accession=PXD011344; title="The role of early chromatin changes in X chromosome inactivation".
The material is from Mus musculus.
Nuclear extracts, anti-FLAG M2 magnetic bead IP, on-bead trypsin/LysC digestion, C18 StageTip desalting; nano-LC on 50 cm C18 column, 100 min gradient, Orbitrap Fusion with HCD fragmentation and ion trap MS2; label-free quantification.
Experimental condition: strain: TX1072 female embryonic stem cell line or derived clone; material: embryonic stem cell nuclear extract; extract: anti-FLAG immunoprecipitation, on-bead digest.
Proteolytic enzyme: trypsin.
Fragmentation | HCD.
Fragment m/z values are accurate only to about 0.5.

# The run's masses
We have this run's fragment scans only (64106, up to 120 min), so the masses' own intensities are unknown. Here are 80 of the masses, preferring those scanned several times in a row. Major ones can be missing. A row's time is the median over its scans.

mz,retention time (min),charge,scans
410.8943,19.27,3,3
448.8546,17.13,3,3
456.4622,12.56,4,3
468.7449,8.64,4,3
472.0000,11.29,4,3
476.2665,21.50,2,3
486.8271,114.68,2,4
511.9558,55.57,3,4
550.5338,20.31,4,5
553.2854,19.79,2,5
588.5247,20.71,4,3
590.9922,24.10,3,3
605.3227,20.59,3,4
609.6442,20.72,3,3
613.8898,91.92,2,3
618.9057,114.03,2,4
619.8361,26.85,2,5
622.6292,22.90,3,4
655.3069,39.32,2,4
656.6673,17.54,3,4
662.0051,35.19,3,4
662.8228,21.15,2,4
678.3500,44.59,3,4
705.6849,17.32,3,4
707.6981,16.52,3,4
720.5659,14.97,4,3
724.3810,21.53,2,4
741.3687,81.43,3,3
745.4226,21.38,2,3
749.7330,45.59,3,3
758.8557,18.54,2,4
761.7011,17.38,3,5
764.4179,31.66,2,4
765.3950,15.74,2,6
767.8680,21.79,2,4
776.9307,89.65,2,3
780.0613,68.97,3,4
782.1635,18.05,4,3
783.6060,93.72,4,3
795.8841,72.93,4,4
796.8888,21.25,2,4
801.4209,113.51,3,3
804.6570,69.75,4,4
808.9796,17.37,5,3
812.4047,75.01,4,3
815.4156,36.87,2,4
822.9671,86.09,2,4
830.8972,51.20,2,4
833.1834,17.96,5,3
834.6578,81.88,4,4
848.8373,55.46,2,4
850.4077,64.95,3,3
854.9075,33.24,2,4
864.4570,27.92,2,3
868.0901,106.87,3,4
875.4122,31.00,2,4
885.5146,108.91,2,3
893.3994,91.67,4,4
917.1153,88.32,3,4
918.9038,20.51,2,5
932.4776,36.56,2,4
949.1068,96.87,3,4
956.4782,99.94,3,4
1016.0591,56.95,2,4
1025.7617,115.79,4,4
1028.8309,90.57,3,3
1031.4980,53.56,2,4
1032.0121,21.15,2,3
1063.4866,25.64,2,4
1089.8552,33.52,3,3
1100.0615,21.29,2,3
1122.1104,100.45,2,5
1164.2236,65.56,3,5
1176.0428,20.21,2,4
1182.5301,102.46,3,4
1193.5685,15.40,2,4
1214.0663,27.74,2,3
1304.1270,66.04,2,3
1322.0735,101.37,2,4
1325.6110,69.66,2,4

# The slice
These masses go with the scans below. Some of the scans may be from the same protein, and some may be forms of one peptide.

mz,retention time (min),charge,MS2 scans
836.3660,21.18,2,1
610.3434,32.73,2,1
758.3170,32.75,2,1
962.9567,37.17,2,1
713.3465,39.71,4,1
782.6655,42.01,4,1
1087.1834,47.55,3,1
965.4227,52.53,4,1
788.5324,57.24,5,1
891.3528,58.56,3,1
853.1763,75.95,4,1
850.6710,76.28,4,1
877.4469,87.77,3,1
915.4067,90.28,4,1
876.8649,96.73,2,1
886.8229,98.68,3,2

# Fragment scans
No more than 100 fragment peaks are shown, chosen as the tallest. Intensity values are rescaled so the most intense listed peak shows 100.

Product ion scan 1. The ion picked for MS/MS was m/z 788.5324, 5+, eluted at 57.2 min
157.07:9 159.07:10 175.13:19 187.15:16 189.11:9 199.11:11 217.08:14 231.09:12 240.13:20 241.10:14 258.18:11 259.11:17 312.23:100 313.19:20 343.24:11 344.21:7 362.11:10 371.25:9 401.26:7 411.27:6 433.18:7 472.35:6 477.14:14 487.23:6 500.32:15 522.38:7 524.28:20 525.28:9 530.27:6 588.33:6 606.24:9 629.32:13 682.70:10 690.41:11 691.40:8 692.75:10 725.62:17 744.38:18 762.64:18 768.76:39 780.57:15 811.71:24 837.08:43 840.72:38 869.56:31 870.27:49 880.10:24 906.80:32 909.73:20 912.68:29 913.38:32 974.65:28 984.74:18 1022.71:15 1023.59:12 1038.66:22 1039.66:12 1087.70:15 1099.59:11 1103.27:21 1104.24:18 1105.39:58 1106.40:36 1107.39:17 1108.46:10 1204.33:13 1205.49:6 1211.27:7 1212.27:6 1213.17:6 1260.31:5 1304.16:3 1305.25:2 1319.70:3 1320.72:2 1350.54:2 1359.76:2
Leading candidate: VSALEEDMDDVESSEEEEEEDEKLERVPS[Phospho]PDHR, probability 0.95
Fragment matches: y2+ (312.23), b10+ (1105.39), y20+++ (840.72), b10+ M+1 (1106.40), y21+++ (869.56), y19+++ (811.71), y17-H3PO4++ (1038.66), y18-H3PO4++ (1103.27), b3-H2O+ (240.13), y4+ (524.28), y1+ (175.13), b7+ (744.38), y17+++ (725.62), b2+ (187.15), y13-H3PO4++ (780.57), y17++ (1087.70), b5+ (500.32), b6+ (629.32), y6-H3PO4+ (690.41), b3+ (258.18), a4+ (343.24), a2+ (159.07), y4+ M+1 (525.28), b4+ (371.25), y1-H2O+ or y2++ (157.07), y8++ (522.38), y20-H3PO4++ (1211.27), a5+ (472.35), y20++ (1260.31)

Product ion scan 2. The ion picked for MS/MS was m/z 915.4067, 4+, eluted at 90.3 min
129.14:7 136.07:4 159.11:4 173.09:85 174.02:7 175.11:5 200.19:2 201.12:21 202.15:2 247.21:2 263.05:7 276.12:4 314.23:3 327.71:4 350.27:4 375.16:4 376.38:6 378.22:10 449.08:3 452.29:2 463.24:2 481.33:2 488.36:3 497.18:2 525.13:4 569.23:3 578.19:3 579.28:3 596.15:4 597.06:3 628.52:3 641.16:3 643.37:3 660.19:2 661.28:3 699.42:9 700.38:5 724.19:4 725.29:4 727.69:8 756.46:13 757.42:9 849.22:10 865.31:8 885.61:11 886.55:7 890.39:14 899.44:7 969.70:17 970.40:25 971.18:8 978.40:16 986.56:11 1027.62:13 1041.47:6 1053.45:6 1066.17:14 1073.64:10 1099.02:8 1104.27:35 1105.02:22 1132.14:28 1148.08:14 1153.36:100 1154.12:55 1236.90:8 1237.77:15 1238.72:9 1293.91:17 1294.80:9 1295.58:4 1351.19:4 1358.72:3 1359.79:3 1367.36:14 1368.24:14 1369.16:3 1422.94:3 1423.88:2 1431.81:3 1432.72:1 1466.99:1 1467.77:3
Leading candidate: TVM[Oxidation]DDFAQFLDTCCKAADKDTCFSTEGPNLVTR, probability 0.99
Fragment matches: y31+++ (1153.36), a2+ (173.09), y30+++ (1104.27), b2+ (201.12), b23++ (1293.91), y29+++ (1066.17), y25++ (1368.24), y7+ (756.46), y9+ (986.56), y8+ (885.61), y10+ (1073.64), y6+ (699.42), y8+ M+1 (886.55), b9-H2O+ (1053.45), y6+ M+1 (700.38), y6++ (350.27), y3+ (375.16), y2+ (276.12), b5+ (578.19), y27++ (1467.77), y4+ (488.36), b4+ (463.24)

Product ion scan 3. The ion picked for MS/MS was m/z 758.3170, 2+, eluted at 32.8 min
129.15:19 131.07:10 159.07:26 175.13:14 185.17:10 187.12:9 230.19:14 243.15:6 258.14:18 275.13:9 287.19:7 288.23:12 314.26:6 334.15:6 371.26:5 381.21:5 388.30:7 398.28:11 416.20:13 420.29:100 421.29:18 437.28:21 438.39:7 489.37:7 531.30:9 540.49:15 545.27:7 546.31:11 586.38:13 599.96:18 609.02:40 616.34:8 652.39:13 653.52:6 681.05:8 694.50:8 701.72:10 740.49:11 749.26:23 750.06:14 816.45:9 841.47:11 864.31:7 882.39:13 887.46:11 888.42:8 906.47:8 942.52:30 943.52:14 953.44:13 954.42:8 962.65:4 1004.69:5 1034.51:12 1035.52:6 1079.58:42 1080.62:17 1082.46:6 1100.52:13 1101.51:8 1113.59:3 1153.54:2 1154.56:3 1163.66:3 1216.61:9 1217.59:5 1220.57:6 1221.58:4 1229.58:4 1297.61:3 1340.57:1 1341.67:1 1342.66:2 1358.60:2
Leading candidate: SAAGEFADDPC[Dioxidation]SSVK, probability 0.85
Fragment matches: y4+ (420.29), b2+ (159.07), y1-H2O+ (129.15), y4+ M+1 (421.29), b3+ (230.19), y10+ (1100.52), y9+ (953.44), b5+ (416.20), y6+ (652.39), y8+ (882.39), b5-H2O+ (398.28), b6-NH3+ (546.31), a2+ (131.07), y9+ M+1 (954.42), y10+ M+1 (1101.51), b7-H2O+ (616.34), b4+ (287.19), b6-H2O+ (545.27), a5+ (388.30), y6+ M+1 (653.52), y10-H2O+ (1082.46), y11+ (1229.58), y13-NH3+ (1340.57)

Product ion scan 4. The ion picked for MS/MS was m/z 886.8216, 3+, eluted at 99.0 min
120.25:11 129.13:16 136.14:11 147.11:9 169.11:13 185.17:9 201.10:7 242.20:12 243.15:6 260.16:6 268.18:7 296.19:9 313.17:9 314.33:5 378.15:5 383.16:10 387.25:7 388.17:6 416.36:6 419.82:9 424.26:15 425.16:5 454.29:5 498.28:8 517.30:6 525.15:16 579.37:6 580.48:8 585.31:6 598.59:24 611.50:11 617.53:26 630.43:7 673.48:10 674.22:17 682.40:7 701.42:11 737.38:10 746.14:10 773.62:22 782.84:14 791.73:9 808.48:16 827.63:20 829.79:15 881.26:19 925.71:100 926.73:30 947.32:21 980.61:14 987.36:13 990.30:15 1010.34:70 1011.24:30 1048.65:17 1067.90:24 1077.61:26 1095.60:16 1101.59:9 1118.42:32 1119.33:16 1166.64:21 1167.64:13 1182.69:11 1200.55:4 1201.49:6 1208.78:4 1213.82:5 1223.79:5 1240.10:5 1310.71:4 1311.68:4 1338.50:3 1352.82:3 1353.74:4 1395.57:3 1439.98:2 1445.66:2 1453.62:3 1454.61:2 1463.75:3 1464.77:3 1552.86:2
Leading candidate: [Gln->pyro-Glu]-QALQTDPAAVKLEDFPIHAITGVLK, probability 0.99
Fragment matches: y17++ (925.71), y19++ (1010.34), y21++ (1118.42), y11++ (598.59), y20++ (1067.90), y10+ (1048.65), b5+ or y10++ (525.15), y1-H2O+ (129.13), b8+ (808.48), b4+ (424.26), y2-H2O+ (242.20), y7+ (701.42), imm F (120.25), b7+ (737.38), y21+++ (746.14), y8++ (419.82), b3+ (296.19), y1+ (147.11), a3+ (268.18), y6+ (630.43), y2+ (260.16), y5+ (517.30), y4+ (416.36), b4+ M+1 (425.16), y12+ (1310.71), b14+ M+1 (1464.77), b14+ (1463.75), y13+ (1439.98), y14+ (1552.86), b14-H2O+ (1445.66)

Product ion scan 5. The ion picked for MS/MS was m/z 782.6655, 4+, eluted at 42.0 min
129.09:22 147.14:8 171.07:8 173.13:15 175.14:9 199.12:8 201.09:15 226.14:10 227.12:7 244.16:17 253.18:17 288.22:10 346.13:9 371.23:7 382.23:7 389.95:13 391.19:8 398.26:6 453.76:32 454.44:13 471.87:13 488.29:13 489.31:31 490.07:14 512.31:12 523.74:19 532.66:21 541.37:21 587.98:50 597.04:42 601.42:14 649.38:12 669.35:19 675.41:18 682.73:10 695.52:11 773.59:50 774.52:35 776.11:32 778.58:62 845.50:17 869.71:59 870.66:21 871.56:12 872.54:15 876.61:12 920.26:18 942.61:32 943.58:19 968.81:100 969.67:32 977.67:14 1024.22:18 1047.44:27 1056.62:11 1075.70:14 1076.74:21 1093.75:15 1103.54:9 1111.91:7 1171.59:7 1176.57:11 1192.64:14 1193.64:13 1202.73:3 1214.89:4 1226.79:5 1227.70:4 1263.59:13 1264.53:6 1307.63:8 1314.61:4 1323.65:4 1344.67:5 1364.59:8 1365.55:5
Leading candidate: LRLEHEQASQPTPEKAQQNPMLLAELR, probability 0.99
Fragment matches: y17++ (968.81), y15++ (869.71), b10++ (597.04), b7++ (453.76), y8+ (942.61), b8++ (489.31), y8+ M+1 (943.58), y16++ (920.26), y7+ (845.50), b2-NH3+ (253.18), b19++ (1093.75), b8+ (977.67), b10+ (1192.64), y5+ (601.42), y4+ (488.29), b6++ (389.95), y8++ (471.87), b10+ M+1 (1193.64), b5+ (649.38), b4+ (512.31), y9+ (1056.62), y2+ (288.22), y1+ (175.14), y20++ (1111.91)

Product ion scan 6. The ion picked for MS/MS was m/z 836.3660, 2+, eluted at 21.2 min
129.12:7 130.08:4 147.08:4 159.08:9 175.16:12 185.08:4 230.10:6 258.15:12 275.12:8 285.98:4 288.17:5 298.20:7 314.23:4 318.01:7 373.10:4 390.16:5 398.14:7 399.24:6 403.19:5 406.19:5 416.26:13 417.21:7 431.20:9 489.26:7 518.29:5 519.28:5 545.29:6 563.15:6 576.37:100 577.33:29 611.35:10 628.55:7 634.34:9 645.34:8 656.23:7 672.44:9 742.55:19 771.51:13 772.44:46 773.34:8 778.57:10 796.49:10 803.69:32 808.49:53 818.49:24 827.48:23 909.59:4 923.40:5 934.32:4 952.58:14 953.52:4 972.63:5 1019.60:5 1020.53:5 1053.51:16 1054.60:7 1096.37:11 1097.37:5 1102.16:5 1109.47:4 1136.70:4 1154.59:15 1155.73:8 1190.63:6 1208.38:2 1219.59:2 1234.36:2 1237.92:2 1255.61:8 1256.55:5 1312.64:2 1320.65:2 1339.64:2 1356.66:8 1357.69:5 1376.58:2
Compared with scan 3, the neutral mass is about 156.10 Da heavier. Recurring here: scan 3's b2+, b3+ and b5+. Moved by the same mass: scan 3's y4+ to 576.37 (y5+ here), y6+ to 808.49 (y7+ here), y9+ to 1109.47 (y10+ here).
Leading candidate: SAAGEFADDPC[Dioxidation]SSVKR, probability 0.85
Fragment matches: y5+ (576.37), y7+ (808.49), y5+ M+1 (577.33), precursor-H2O++ (827.48), b5+ (416.26), y1+ (175.16), b11+ (1096.37), b2+ (159.08), b7+ (634.34), b5-H2O+ (398.14), y4+ (489.26), b3+ (230.10), b6+ (563.15), b6-H2O+ (545.29), y8+ (923.40), b11+ M+1 (1097.37), y10+ (1109.47)

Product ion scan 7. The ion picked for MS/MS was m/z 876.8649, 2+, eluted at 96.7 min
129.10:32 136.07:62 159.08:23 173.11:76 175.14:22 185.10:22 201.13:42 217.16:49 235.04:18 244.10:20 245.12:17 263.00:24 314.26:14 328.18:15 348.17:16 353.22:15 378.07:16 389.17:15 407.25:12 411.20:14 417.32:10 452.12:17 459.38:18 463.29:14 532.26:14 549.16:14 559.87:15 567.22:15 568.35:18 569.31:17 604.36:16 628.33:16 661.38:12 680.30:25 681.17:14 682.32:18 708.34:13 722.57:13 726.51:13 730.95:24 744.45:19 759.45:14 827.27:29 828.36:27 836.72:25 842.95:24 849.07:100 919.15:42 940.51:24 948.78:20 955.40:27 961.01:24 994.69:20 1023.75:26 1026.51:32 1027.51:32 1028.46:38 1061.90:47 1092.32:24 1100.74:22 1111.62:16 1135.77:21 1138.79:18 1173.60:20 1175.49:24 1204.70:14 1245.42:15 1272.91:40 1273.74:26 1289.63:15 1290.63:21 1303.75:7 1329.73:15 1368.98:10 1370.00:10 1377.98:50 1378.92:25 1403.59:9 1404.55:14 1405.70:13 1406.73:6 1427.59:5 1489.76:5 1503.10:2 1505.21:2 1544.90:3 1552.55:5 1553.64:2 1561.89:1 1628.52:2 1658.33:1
Leading candidate: TVM[Oxidation]DDFAQFLDTCCK, probability 0.99
Fragment matches: a2+ (173.11), b2+ (201.13), y9+ (1028.46), y1-H2O+ (129.10), y10+ (1175.49), y11+ (1290.63), y6+ (682.32), b3+ (348.17), y3+ (353.22), b4+ (463.29), y13+ (1552.55), y13+ M+1 (1553.64)

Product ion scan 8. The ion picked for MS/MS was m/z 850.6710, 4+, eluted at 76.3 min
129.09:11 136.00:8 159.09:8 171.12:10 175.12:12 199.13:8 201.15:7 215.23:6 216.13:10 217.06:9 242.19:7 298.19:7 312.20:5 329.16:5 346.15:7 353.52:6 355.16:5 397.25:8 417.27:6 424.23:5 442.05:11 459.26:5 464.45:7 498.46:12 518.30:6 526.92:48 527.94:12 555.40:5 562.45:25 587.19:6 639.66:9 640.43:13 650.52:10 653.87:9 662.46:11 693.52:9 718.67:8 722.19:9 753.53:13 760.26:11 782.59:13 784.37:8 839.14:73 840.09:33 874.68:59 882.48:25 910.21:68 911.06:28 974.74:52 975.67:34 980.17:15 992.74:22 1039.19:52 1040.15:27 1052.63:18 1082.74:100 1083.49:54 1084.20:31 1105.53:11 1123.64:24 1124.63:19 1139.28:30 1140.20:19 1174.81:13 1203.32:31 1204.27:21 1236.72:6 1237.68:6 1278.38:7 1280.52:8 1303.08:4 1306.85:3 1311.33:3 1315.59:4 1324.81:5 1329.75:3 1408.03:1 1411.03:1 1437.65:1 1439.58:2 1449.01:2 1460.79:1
Leading candidate: TPVVQDLELGALSEEAAGGDEDREKEILMER, probability 0.98
Fragment matches: y19++ (1082.74), y14++ (839.14), y16++ (910.21), y15++ (874.68), y18++ (1039.19), y17++ (974.74), b10++ (526.92), y22++ (1203.32), y20++ (1139.28), b11++ (562.45), b8+ (882.48), b11+ (1123.64), b11+ M+1 (1124.63), b10+ (1052.63), y21++ (1174.81), b6+ (640.43), b7+ (753.53), b9++ (498.46), y1+ (175.12), b11-H2O+ (1105.53), b13++ (662.46), a2+ (171.12), y19+++ (722.19), b4+ (397.25), b2+ (199.13), b3+ (298.19), y3-H2O+ (417.27), b12+ (1236.72), b13-NH3+ (1306.85)

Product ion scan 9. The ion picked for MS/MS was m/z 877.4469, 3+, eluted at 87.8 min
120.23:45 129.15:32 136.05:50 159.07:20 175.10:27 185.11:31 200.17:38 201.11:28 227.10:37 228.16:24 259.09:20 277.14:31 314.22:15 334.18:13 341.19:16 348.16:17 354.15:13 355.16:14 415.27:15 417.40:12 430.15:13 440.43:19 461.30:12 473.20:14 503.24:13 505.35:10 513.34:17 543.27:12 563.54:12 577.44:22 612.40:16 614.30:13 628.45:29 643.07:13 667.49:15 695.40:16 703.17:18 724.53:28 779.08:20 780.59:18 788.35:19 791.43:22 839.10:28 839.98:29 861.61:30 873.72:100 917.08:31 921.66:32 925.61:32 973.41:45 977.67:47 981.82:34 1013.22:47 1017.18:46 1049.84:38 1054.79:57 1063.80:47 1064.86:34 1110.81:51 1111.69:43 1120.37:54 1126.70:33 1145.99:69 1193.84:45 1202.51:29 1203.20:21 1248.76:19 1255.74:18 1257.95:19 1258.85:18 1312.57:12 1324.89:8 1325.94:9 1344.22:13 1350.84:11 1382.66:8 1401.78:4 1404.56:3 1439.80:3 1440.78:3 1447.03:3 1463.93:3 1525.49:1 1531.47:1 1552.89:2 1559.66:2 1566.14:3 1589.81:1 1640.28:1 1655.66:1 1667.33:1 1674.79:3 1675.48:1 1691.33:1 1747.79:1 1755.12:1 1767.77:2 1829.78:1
Leading candidate: KPKPMLETEVLDSEEGGLATIFEP, probability 0.99
Fragment matches: b9+ or b20-H2O++ (1054.79), b21++ (1120.37), b20++ (1063.80), b19++ (1013.22), b18++ (977.67), imm F (120.23), b22++ (1193.84), b8+ (925.61), b23+++ (839.10), b10++ (577.44), y22++ (1203.20), b23++ (1257.95), b11-H2O+ (1248.76), b6++ (348.16), b6+ (695.40), a6+ (667.49), b3+ (354.15), b12+++ (461.30), y4+ (505.35), a13+ (1440.78)

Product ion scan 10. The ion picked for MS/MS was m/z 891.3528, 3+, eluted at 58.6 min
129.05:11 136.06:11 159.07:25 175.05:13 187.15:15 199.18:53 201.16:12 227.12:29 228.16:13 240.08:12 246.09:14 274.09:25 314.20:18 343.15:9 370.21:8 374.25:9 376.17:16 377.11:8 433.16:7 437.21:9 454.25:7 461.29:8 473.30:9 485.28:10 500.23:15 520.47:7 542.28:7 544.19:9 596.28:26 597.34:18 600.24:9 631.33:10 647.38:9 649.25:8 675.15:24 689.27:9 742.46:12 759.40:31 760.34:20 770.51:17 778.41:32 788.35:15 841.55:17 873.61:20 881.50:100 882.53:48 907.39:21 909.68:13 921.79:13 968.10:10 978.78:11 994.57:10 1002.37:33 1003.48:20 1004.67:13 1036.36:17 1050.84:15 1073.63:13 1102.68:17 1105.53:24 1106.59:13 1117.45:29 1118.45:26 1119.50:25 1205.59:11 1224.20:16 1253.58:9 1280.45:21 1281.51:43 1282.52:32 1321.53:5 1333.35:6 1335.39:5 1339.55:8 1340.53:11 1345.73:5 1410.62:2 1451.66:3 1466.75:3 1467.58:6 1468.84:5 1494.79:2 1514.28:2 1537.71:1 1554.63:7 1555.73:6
Relative to scan 1, this peptide measures about 1266.59 Da lighter. Shared peaks include scan 1's b2+, b5+ and b10+. Moved by the same mass, divided by the ion's charge: that scan's y17++ to 454.25 (y7++ here).
Leading candidate: VSALEEDMDDVESSEEEEEEDEK, probability 0.90
Fragment matches: y6+ (778.41), a2+ (159.07), b10+ (1105.53), y7+ (907.39), y8+ (1036.36), b5+ (500.23), b2+ (187.15), b10+ M+1 (1106.59), y5-H2O+ (631.33), y3-NH3+ (374.25), y11+ (1339.55), y5+ (649.25), y7++ (454.25), y4+ (520.47), y11-H2O+ (1321.53), y12+ (1468.84), y12-NH3+ (1451.66)

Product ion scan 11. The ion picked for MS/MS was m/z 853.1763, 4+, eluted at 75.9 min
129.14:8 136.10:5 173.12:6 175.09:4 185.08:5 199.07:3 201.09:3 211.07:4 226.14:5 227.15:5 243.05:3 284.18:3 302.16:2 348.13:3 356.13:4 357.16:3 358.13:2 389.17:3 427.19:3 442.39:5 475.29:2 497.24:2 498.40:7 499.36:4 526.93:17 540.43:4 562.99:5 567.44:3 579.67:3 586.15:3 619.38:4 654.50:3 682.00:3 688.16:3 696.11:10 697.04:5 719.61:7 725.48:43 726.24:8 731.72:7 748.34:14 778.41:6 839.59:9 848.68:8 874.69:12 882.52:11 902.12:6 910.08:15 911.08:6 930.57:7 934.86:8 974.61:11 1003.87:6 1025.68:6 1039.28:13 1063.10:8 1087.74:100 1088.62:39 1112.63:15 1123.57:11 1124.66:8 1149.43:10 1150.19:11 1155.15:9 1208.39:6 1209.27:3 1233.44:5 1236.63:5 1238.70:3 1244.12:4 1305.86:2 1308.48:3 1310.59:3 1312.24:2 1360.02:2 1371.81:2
Leading candidate: TPVVQDLELGALPEEAAGGDEDREKEILMER, probability 0.90
Fragment matches: y19++ (1087.74), y19+++ (725.48), b10++ (526.93), y16++ (910.08), y18++ (1039.28), y15++ (874.69), b11+ (1123.57), y17++ (974.61), b8+ (882.52), precursor-H2O++++ (848.68), b11+ M+1 (1124.66), b12+ (1236.63), y1+ (175.09), b2+ (199.07), b25++ (1310.59)

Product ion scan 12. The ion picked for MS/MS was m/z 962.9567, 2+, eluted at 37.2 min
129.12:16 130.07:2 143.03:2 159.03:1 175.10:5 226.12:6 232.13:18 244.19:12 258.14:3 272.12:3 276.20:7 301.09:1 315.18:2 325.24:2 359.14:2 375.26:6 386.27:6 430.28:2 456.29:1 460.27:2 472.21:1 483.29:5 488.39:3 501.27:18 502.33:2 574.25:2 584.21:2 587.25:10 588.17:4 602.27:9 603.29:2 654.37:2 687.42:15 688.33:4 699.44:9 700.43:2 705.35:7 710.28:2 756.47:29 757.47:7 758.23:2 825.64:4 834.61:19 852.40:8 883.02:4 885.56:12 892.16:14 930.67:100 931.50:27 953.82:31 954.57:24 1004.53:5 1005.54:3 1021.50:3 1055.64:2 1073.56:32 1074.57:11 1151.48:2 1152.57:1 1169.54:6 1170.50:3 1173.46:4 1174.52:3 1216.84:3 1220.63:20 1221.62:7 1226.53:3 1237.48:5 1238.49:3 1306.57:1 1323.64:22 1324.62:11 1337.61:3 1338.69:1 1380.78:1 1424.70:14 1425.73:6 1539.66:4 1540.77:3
Against scan 2, this peptide measures about 1733.70 Da lighter. The peaks in common include scan 2's y2+, y3+, y4+, y6+, y7+, y8+ and y10+.
Leading candidate: AADKDTCFSTEGPNLVTR, probability 0.99
Fragment matches: y10+ (1073.56), precursor-H2O++ (953.82), y7+ (756.47), y12+ (1323.64), y11+ (1220.63), y15++ (834.61), b5+ (501.27), b7-H2O+ (687.42), y16++ (892.16), y13+ (1424.70), y8+ (885.56), y10+ M+1 (1074.57), y12+ M+1 (1324.62), b6+ (602.27), y6+ (699.44), b8+ (852.40), y11+ M+1 (1221.62), b7+ (705.35), y7+ M+1 (757.47), y2+ (276.20), b11+ (1169.54), y3+ (375.26), y13+ M+1 (1425.73), b4+ (386.27), b5-H2O+ (483.29), y1+ (175.10), y14+ (1539.66), b11+ M+1 (1170.50), y14+ M+1 (1540.77), y4+ (488.39), b12+ (1226.53), b5+ M+1 (502.33), b6-H2O+ (584.21), y6+ M+1 (700.43), b11-H2O+ (1151.48), b6+ M+1 (603.29)

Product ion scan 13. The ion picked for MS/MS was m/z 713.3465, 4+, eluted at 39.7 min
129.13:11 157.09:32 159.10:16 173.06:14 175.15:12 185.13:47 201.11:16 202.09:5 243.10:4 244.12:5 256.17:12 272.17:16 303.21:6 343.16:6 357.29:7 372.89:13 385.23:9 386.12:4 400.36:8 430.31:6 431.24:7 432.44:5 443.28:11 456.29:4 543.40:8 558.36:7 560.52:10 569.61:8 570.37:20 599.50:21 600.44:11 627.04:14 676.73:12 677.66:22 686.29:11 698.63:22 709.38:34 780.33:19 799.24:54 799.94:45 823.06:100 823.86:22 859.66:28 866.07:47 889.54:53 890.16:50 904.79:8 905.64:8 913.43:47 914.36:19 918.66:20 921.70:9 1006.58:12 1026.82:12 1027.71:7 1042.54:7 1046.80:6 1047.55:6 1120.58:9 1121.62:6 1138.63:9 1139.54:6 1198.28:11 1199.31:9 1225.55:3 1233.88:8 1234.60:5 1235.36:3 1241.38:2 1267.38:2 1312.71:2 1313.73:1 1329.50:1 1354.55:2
Leading candidate: LAAEAGNMTRPPTDASFNFDANKQQR, probability 0.99
Fragment matches: y22+++ (823.06), y21+++ (799.24), y24+++ (889.54), b2+ (185.13), y25+++ (913.43), b17++ or y23+++ (866.07), a2+ or y1-H2O+ (157.09), y7+ or b9+ (859.66), y18+++ (698.63), a7+ (599.50), y16++ (918.66), y20+++ (780.33), y6++ (372.89), y8+ (1006.58), y1+ (175.15), b3+ (256.17), y21++ (1198.28), b4+ (385.23), y9+ (1120.58), y22++ (1233.88), y3+ (431.24), a4+ (357.29), y9+ M+1 (1121.62), y2+ (303.21), b5+ (456.29)

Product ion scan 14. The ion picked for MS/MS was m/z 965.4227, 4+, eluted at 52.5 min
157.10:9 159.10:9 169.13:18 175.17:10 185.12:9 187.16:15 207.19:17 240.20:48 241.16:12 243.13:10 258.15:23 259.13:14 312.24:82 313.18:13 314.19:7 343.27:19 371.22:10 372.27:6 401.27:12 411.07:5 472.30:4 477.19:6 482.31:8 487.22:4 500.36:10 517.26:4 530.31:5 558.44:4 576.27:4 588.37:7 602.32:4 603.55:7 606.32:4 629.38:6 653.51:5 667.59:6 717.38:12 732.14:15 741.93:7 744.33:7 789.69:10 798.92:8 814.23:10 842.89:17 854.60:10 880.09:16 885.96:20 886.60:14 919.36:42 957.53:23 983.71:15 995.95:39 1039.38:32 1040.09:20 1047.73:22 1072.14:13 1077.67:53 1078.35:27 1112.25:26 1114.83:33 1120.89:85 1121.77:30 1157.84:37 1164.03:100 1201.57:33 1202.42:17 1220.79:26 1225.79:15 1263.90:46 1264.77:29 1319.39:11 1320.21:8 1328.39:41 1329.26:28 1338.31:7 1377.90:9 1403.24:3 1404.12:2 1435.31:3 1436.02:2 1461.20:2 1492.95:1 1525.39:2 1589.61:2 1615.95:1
Against scan 1, this peptide measures about 79.96 Da lighter. Shared peaks include scan 1's b2+, b3+, b4+, b5+, b6+, b7+, y1+ and y2+. Moved by the same mass, divided by the ion's charge: that scan's y17++ to 1047.73, y21+++ to 842.89.
Leading candidate: VSALEEDMDDVESSEEEEEEDEKLERVPSPDHR, probability 0.99
Fragment matches: y28+++ (1120.89), y2+ (312.24), b3-H2O+ (240.20), y21++ or b22++ (1263.90), y22++ (1328.39), y30+++ (1201.57), y26+++ (1039.38), y18++ (1112.25), b3+ (258.15), y17++ (1047.73), y22+++ (885.96), a4+ (343.27), b2-H2O+ (169.13), y21+++ (842.89), b2+ (187.16), y12++ (732.14), y1+ (175.17), b4+ (371.22), y13++ (789.69), b5+ (500.36), y23++ (1377.90), a2+ (159.10), y10++ (603.55), y18+++ (741.93), b7+ (744.33), b6+ (629.38), a5+ (472.30), y24++ (1435.31)

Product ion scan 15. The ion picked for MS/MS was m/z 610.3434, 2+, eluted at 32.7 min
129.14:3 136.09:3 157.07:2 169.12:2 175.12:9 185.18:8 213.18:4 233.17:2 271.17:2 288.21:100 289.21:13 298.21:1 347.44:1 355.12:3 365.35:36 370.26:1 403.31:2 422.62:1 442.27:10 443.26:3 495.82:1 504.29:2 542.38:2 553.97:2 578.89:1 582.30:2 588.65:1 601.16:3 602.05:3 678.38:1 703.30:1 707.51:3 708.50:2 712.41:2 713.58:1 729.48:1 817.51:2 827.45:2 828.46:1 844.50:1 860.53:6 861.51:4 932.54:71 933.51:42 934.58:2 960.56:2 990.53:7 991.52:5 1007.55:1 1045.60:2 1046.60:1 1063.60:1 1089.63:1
Leading candidate: LVYDGIRDIR, probability 0.99
Fragment matches: y2+ (288.21), b8+ (932.54), b8+ M+1 (933.51), y6++ (365.35), y1+ (175.12), a2+ (185.18), y8-NH3+ (990.53), y8-NH3+ M+1 (991.52), b2+ (213.18), imm Y (136.09), b9+ (1045.60), y7-NH3+ (827.45), y8++ (504.29), y9++ (553.97), y2-NH3+ (271.17), y6-NH3+ (712.41), b7+ (817.51), b9+ M+1 (1046.60), y7-NH3+ M+1 (828.46), y6-NH3+ M+1 (713.58)

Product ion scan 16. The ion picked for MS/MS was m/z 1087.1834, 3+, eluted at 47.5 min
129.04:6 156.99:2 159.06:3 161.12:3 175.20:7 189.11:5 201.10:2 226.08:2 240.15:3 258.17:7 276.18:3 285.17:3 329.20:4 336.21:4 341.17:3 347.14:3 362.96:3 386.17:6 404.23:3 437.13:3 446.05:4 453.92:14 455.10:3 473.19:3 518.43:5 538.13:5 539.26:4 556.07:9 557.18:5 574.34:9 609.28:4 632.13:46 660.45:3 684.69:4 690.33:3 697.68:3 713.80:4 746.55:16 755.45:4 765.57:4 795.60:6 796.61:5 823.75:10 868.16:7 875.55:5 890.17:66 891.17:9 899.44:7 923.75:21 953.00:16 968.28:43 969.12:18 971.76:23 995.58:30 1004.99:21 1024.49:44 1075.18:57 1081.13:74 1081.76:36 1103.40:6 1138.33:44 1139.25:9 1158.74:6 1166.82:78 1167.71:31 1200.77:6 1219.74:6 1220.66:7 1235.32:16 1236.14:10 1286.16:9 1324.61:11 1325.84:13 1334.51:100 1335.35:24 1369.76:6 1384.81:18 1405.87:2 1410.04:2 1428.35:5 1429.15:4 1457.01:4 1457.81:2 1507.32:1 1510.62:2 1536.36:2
Leading candidate: STSAGSTPTHGPQDSLSGVGGDVQEAFAQGTRR at M+1, probability 0.60; or STSAGSTPTHGPQDSLSGVGGDVQ[Deamidated]EAFAQGTRR, probability 0.15; or STSAGSTPTHGPQDSLSGVGGDVQEAFAQ[Deamidated]GTRR, probability 0.05
Fragment matches for the first candidate: y26++ (1334.51), y23++ (1166.82), precursor-H2O+++ (1081.13), y26+++ (890.17), y11++ (632.13), y22++ (1138.33), y31+++ (1024.49), y19++ (968.28), b12+ (1081.76), y30+++ (995.58), y29+++ (971.76), y27+++ (923.75), y27++ (1384.81), y24++ (1235.32), y14++ (746.55), y8++ (453.92), b14+ (1324.61), b7-H2O+ (574.34), b3-H2O+ (258.17), y1+ (175.20), y17++ (868.16), b5-H2O+ (386.17), y9++ (518.43), y28++ (1428.35), b2+ (189.11), y29++ (1457.01), b4-H2O+ (329.20), b5+ (404.23), b4+ (347.14), b6-H2O+ (473.19), a2+ (161.12), b3+ (276.18)

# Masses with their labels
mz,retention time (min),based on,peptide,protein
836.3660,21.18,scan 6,SAAGEFADDPC[Dioxidation]SSVKR,Ctnna1
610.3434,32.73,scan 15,LVYDGIRDIR,Ctnna1
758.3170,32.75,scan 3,SAAGEFADDPC[Dioxidation]SSVK,Ctnna1
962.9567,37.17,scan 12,AADKDTCFSTEGPNLVTR,Alb
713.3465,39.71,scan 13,LAAEAGNMTRPPTDASFNFDANKQQR,Dtnb
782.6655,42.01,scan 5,LRLEHEQASQPTPEKAQQNPMLLAELR,Dtnb
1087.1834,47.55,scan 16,STSAGSTPTHGPQDSLSGVGGDVQEAFAQGTRR at M+1 (uncertain),"Dtnb, if the peptide is right"
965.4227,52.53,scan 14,VSALEEDMDDVESSEEEEEEDEKLERVPSPDHR,Prpf38a
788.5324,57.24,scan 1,VSALEEDMDDVESSEEEEEEDEKLERVPS[Phospho]PDHR,Prpf38a
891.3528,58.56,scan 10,VSALEEDMDDVESSEEEEEEDEK,Prpf38a
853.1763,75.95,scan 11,TPVVQDLELGALPEEAAGGDEDREKEILMER,a variant or close relative of Myo9b
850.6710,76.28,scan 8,TPVVQDLELGALSEEAAGGDEDREKEILMER,Myo9b
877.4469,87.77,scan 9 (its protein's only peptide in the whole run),KPKPMLETEVLDSEEGGLATIFEP,Xpo5 (rests on one peptide)
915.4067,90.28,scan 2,TVM[Oxidation]DDFAQFLDTCCKAADKDTCFSTEGPNLVTR,Alb
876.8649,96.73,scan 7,TVM[Oxidation]DDFAQFLDTCCK,Alb
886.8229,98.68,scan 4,[Gln->pyro-Glu]-QALQTDPAAVKLEDFPIHAITGVLK,Myo9b

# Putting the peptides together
- Scans 1, 10 and 14: 2 peptides of Pre-mRNA-splicing factor 38A (Prpf38a, Q4FK66). These scans cover residues 181-213 of its 312 residues.
- Scans 2, 7 and 12: 3 peptides of Albumin (Alb, P07724). These scans cover residues 570-602 of its 608 residues.
- Scans 3, 6 and 15: 3 peptides of Catenin alpha-1 (Ctnna1, P26231). These scans cover residues 106-121 and 617-626 of its 906 residues.
- Scans 4, 8 and 11: 3 peptides of Unconventional myosin-IXb (Myo9b, Q9QY06) or of its close relatives.
- Scans 5 and 13: 2 peptides of Dystrobrevin beta (Dtnb, O70585). These scans cover residues 412-437 and 457-483 of its 659 residues. Scan 16 may belong here too.